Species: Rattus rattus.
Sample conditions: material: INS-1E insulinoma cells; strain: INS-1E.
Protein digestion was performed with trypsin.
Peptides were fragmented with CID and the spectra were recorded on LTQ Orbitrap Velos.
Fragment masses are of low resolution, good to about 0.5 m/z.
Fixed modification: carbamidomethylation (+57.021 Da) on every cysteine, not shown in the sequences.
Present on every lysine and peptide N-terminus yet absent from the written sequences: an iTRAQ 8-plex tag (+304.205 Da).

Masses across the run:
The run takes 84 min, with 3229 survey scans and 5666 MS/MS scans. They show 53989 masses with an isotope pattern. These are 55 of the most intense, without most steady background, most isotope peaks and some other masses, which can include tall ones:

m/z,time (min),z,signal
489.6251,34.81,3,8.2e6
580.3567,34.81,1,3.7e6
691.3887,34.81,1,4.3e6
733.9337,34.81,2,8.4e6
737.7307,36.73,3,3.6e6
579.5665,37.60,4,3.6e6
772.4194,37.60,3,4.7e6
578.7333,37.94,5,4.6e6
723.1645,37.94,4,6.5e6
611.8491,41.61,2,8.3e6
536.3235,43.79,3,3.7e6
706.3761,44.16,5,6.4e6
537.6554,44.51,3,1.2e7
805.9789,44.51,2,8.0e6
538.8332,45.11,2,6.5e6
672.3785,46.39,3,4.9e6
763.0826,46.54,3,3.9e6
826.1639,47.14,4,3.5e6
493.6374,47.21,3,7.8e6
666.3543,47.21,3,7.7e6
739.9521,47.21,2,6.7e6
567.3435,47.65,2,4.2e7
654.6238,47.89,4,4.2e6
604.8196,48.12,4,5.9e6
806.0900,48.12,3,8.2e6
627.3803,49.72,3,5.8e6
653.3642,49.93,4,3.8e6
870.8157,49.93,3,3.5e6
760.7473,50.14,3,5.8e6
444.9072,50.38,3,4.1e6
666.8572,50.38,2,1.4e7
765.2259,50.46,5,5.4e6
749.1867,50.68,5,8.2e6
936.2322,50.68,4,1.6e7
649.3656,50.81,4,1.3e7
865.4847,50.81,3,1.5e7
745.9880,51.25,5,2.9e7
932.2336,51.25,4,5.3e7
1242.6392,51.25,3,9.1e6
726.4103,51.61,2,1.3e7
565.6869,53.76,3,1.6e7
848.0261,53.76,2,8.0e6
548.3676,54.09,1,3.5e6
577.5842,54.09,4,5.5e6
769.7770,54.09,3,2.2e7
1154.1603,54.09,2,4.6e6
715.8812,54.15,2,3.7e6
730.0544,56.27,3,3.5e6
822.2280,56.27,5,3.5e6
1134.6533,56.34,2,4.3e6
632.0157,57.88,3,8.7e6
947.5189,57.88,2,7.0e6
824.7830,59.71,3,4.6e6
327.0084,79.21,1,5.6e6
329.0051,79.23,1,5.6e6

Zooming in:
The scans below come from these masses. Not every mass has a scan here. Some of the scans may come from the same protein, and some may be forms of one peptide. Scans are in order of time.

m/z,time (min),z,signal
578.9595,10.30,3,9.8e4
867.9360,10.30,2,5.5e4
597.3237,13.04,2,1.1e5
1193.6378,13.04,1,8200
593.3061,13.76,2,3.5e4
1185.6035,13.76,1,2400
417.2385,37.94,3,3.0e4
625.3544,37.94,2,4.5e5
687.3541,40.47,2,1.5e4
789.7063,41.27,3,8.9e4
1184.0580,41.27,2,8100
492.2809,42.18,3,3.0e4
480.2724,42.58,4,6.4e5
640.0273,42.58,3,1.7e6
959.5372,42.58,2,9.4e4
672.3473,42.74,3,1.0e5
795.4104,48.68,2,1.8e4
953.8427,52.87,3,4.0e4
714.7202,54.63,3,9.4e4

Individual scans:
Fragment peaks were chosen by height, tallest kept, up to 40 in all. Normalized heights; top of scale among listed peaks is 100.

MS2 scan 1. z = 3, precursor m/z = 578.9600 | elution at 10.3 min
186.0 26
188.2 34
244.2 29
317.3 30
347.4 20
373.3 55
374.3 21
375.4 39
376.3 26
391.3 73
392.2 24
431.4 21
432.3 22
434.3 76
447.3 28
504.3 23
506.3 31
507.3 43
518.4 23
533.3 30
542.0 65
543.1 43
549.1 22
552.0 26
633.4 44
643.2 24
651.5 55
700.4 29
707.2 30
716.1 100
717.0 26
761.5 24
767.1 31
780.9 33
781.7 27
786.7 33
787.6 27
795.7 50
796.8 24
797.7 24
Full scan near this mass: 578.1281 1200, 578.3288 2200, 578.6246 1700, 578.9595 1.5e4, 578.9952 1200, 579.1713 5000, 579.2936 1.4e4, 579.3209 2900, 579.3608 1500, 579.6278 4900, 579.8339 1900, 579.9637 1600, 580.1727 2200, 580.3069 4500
Fragment annotation:
* 552.0 = y8++
* 651.5 = y10++ +QA
* 434.3 = b1 +E
* 633.4 = b3 +QA
* 761.5 = b4 +Q
* 780.9 = b10++
* 700.4 = y5-NH3
Potential peptides:
- EQAQQEEQRER, probability 98%
Source protein: Transcription factor EB (Tfeb, A0A8I6ATP3, Rattus norvegicus)

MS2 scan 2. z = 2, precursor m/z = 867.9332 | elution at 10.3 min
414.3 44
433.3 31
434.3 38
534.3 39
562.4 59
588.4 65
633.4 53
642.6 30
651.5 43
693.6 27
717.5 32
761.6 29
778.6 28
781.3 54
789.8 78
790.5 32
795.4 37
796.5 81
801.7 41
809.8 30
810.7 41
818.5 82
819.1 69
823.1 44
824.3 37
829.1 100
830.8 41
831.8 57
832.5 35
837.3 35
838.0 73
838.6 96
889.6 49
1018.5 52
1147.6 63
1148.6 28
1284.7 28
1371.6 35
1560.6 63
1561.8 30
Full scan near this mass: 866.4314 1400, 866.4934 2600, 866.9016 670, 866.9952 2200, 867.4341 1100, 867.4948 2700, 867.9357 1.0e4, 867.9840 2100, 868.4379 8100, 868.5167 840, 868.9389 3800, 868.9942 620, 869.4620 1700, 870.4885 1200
The same neutral mass as scan 1, at another charge and at about the same time. The peaks in common include that scan's b1, b3, b4 and y10++.
Fragment annotation:
* 588.4 = y4
* 717.5 = y5 +E
* 651.5 = y10++
* 434.3 = b1 +E
* 562.4 = b2 +Q
* 633.4 = b3 +A
* 761.6 = b4 +Q
* 889.6 = b5 +Q
* 1018.5 = b6 +E
* 1147.6 = b7 +E
* 1284.7 = y10-NH3
* 534.3 = a2
* 1148.6 = b7 isotope
Potential peptides:
- EQAQQEEQRER, probability 99%
Source protein: Transcription factor EB (Tfeb, A0A8I6ATP3, Rattus norvegicus)

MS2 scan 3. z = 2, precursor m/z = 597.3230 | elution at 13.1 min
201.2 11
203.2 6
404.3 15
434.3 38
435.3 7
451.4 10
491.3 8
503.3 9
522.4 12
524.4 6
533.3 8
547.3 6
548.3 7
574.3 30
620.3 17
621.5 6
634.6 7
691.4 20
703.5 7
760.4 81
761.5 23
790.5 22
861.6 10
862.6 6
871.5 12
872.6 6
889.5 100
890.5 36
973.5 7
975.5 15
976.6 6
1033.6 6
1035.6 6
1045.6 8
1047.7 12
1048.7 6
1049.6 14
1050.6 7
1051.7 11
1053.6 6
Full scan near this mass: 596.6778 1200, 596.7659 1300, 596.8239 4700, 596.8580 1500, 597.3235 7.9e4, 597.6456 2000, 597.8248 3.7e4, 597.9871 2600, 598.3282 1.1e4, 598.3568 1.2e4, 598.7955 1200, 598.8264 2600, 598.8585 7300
Fragment annotation:
* 404.3 = y4
* 503.3 = y5 +V
* 574.3 = y6 +A
* 703.5 = y7 +E
* 760.4 = y8 +G
* 434.3 = b1 +E
* 491.3 = b2 +G
* 620.3 = b3 +E
* 691.4 = b4 +A
* 790.5 = b5 +V
* 861.6 = b6 +A
* 435.3 = b1 isotope
* 621.5 = b3 isotope
* 761.5 = y8 isotope
* 862.6 = b6 isotope
Potential peptides:
- EGEAVASAR, probability 99%
Source protein: Ecotropic viral integration site 5-like (Evi5l, A0A0G2K1A4, Rattus norvegicus)

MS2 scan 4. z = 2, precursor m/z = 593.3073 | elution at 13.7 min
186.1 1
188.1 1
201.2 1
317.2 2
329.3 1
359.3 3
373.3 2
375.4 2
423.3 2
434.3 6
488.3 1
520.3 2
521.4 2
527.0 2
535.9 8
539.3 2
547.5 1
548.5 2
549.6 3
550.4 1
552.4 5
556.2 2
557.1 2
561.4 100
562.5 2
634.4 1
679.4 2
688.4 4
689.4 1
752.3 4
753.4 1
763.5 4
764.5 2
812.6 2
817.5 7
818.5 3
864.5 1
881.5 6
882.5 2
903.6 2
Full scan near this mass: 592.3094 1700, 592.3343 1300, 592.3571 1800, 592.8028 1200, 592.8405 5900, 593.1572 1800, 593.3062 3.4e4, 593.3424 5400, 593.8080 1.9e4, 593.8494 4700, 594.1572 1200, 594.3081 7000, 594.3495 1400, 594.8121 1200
Fragment annotation:
* 552.4 = y4
* 752.3 = y6 +SI
* 434.3 = b1 +E
* 521.4 = b2 +S
* 763.5 = b4 +IE
* 753.4 = y6 isotope
* 764.5 = b4 isotope
Potential peptides:
- ESIETM[Oxidation]R, probability 90%
Source protein: Transmembrane emp24 domain-containing protein 1 (Tmed1, Q5BK85, Rattus norvegicus)

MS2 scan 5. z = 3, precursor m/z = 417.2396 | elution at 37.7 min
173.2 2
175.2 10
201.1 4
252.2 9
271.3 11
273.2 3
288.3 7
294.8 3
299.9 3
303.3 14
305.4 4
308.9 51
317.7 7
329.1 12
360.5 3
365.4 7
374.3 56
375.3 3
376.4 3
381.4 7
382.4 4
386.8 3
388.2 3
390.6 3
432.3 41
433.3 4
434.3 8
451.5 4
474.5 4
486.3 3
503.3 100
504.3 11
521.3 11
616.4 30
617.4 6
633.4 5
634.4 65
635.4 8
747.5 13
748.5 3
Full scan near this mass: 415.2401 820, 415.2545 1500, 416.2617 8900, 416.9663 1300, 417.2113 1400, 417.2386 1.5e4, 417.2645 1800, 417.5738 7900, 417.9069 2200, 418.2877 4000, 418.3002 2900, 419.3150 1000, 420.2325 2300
Fragment annotation:
* 175.2 = y1 +R
* 303.3 = y2 +Q
* 432.3 = y3 +E
* 503.3 = y4 +A
* 252.2 = y4++
* 616.4 = y5 +L
* 308.9 = y5++
* 434.3 = b1 +E
* 521.3 = b2 +S
* 634.4 = b3 +L
* 747.5 = b4 +L
* 374.3 = b4++
* 474.5 = b6++ +AE
* 486.3 = y4-NH3
* 433.3 = y3 isotope
* 504.3 = y4 isotope
* 617.4 = y5 isotope
* 635.4 = b3 isotope
* 748.5 = b4 isotope
Potential peptides:
- ESLLAEQR, probability 99%
Source protein: Nucleoprotein TPR (Tpr, F1MA98, Rattus norvegicus)

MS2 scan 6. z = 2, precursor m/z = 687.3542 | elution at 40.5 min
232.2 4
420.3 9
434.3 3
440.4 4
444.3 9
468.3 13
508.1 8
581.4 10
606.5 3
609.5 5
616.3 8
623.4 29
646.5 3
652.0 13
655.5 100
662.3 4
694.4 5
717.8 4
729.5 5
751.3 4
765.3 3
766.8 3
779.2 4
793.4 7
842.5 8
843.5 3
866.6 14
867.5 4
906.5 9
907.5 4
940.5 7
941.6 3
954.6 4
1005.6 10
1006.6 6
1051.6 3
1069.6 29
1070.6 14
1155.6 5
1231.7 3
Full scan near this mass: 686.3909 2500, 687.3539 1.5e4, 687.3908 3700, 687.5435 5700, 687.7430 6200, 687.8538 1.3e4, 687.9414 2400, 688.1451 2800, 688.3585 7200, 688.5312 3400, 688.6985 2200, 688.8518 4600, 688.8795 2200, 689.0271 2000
Fragment annotation:
* 232.2 = y2 +GR
* 508.1 = y4 +M[Oxidation]E
* 623.4 = y5 +D
* 793.4 = y7 +LG
* 906.5 = y8 +L
* 468.3 = b1 +Y
* 581.4 = b2 +L
* 694.4 = b3 +L
* 866.6 = b5 +GD
* 662.3 = y6-H2O
* 440.4 = a1
* 867.5 = b5 isotope
* 907.5 = y8 isotope
Potential peptides:
- YLLGDM[Oxidation]EGR, probability 99%
Source protein: DNA damage-binding protein 1 (Ddb1, Q9ESW0, Rattus norvegicus)

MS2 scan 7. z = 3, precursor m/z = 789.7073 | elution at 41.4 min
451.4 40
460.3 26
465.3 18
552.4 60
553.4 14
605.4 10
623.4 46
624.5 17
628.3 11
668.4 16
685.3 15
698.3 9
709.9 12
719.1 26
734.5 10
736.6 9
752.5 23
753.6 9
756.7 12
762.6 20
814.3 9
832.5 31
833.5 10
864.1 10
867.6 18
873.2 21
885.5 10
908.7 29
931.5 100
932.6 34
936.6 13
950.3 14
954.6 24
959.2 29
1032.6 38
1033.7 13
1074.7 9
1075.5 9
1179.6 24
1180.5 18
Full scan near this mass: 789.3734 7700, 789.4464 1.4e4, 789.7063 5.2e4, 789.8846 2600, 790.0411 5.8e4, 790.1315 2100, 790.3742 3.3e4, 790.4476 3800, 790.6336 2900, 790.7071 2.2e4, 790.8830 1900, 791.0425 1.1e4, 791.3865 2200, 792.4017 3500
Fragment annotation:
* 451.4 = y1 +K
* 552.4 = y2 +T
* 623.4 = y3 +A
* 752.5 = y4 +E
* 867.6 = y5 +D
* 954.6 = y6 +S
* 668.4 = y9++ +M[Oxidation]SM[Oxidation]
* 719.1 = y10++ +T
* 465.3 = b1 +C
* 628.3 = b2 +Y
* 685.3 = b3 +G
* 832.5 = b4 +F
* 931.5 = b5 +V
* 1032.6 = b6 +T
* 1179.6 = b7 +M[Oxidation]
* 873.2 = b12++
* 908.7 = b13++ +A
* 959.2 = b14++ +T
* 605.4 = y3-H2O
* 734.5 = y4-H2O
* 936.6 = y6-H2O
* 709.9 = y10-H2O++
* 698.3 = b9-H2O++
* 864.1 = b12-H2O++
* 553.4 = y2 isotope
* 624.5 = y3 isotope
* 753.6 = y4 isotope
* 833.5 = b4 isotope
* 932.6 = b5 isotope
* 1033.7 = b6 isotope
* 1180.5 = b7 isotope
Potential peptides:
- CYGFVTM[Oxidation]SM[Oxidation]SDEATK, probability 99%
Source protein: Scaffold attachment factor B2 (Safb2, A0A8I6AJV7, Rattus norvegicus)

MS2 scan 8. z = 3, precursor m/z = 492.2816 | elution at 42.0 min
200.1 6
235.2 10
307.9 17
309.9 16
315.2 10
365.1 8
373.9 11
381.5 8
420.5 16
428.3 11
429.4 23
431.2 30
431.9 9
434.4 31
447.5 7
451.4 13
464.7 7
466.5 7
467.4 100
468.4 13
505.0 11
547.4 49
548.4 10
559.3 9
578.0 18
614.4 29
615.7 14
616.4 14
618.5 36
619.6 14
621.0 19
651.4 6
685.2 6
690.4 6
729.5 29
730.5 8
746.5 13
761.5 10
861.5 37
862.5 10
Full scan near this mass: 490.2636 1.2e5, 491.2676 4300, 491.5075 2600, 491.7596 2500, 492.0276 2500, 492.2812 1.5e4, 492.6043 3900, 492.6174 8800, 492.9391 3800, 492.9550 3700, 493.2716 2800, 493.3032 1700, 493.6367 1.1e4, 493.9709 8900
Fragment annotation:
* 729.5 = y6
* 429.4 = y7++ +Q
* 434.4 = b1 +E
* 618.5 = b3 +AL
* 309.9 = b3++
* 746.5 = b4 +Q
* 373.9 = b4++
* 615.7 = b8++
* 428.3 = y4-NH3
* 619.6 = b3 isotope
* 730.5 = y6 isotope
Potential peptides:
- EALQRQQAAR, probability 65%
- EQVEAYK, probability 10%
The evidence is split between these peptides.
Source protein: AT-rich interactive domain-containing protein 3 (Arid3c, D3ZQB1, Rattus norvegicus), if the peptide is right

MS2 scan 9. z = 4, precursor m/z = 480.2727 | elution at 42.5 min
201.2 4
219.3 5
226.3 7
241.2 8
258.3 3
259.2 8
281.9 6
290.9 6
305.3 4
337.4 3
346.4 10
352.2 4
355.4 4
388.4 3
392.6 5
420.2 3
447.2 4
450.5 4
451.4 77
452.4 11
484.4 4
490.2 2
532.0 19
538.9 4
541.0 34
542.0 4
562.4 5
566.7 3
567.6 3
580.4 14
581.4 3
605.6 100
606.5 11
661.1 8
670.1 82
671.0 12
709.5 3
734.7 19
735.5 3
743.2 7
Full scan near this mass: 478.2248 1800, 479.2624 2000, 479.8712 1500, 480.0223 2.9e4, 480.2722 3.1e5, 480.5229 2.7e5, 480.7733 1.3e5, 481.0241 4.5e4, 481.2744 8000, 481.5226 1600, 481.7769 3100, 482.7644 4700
Fragment annotation:
* 451.4 = y1 +K
* 580.4 = y2 +E
* 709.5 = y3 +E
* 420.2 = b1 +D
* 484.4 = b6++
* 541.0 = b7++ +L
* 605.6 = b8++ +E
* 670.1 = b9++ +E
* 734.7 = b10++ +E
* 562.4 = y2-H2O
* 532.0 = b7-H2O++
* 452.4 = y1 isotope
* 581.4 = y2 isotope
Potential peptides:
- DLLHPSLEEEK, probability 99%
Source protein: Small ribosomal subunit protein eS27-like (Rps27l, P24051, Rattus norvegicus)

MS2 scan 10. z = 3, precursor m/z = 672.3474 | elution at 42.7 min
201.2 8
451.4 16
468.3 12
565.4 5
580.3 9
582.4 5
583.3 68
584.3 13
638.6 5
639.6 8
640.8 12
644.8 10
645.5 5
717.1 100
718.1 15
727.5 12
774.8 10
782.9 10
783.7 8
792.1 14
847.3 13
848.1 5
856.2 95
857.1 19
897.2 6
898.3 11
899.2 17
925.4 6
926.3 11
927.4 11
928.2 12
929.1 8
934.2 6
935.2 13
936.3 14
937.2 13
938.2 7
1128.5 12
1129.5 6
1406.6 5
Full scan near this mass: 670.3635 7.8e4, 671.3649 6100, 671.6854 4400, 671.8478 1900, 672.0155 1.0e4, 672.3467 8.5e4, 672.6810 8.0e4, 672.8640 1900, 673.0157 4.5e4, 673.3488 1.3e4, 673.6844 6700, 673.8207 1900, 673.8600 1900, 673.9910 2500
Fragment annotation:
* 451.4 = y1 +K
* 727.5 = y3 +FE
* 856.2 = y4 +E
* 717.1 = y9++
* 774.8 = y10++ +D
* 468.3 = b1 +Y
* 583.3 = b2 +D
* 644.8 = b8++
* 782.9 = b10++ +FE
* 565.4 = b2-H2O
* 580.3 = y2 or b7++
* 584.3 = b2 isotope
* 857.1 = y4 isotope
Potential peptides:
- YDGFRESEFEK, probability 99%
Source protein: FACT complex subunit SSRP1 (Ssrp1, Q04931, Rattus norvegicus)

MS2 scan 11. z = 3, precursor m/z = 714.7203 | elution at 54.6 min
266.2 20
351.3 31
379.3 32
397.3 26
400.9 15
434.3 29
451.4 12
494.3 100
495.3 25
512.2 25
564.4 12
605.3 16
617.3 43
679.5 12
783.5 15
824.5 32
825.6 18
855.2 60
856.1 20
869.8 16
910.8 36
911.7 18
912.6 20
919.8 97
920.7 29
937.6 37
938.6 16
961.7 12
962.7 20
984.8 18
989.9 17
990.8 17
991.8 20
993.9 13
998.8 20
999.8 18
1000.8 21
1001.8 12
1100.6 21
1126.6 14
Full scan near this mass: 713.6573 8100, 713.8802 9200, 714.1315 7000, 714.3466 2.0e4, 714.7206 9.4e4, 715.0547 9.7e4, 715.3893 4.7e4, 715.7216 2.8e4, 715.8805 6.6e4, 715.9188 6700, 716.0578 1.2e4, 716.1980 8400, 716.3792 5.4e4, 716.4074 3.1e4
Fragment annotation:
* 400.9 = y6++
* 855.2 = y13++
* 434.3 = b1 +E
* 824.5 = b4 +FEN
* 937.6 = b5 +L
* 1100.6 = b6 +Y
* 984.8 = b13++
* 783.5 = y6-NH3
* 825.6 = b4 isotope
* 938.6 = b5 isotope
Potential peptides:
- EFENLYIENLELRR, probability 90%
Source protein: WD repeat-containing protein 37 (Wdr37, A0ABK0LE87, Rattus norvegicus)

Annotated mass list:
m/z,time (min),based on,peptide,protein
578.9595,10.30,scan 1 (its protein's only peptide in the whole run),EQAQQEEQRER,Tfeb (rests on one peptide)
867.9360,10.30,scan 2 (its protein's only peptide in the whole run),EQAQQEEQRER,Tfeb (rests on one peptide)
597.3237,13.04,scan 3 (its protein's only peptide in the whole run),EGEAVASAR,Evi5l (rests on one peptide)
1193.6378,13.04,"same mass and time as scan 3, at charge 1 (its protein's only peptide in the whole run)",EGEAVASAR,Evi5l (rests on one peptide)
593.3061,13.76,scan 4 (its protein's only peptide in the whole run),ESIETM[Oxidation]R,Tmed1 (rests on one peptide)
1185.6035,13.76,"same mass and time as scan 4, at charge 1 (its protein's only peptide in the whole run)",ESIETM[Oxidation]R,Tmed1 (rests on one peptide)
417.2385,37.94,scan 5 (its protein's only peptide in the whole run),ESLLAEQR,Tpr (rests on one peptide)
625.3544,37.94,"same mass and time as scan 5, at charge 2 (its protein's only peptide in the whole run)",ESLLAEQR,Tpr (rests on one peptide)
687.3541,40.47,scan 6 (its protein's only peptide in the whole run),YLLGDM[Oxidation]EGR,Ddb1 (rests on one peptide)
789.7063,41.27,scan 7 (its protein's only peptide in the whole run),CYGFVTM[Oxidation]SM[Oxidation]SDEATK,Safb2 (rests on one peptide)
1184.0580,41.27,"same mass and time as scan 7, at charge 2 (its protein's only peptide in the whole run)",CYGFVTM[Oxidation]SM[Oxidation]SDEATK,Safb2 (rests on one peptide)
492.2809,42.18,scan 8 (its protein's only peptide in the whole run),EALQRQQAAR (uncertain),"Arid3c, if the peptide is right (rests on one peptide)"
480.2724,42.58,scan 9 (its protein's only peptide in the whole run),DLLHPSLEEEK,Rps27l (rests on one peptide)
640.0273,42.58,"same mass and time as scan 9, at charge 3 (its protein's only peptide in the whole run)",DLLHPSLEEEK,Rps27l (rests on one peptide)
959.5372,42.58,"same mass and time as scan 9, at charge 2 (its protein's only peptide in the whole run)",DLLHPSLEEEK,Rps27l (rests on one peptide)
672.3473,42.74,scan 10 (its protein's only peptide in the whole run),YDGFRESEFEK,Ssrp1 (rests on one peptide)
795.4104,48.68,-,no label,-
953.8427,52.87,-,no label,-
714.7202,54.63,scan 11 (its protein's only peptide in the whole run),EFENLYIENLELRR,Wdr37 (rests on one peptide)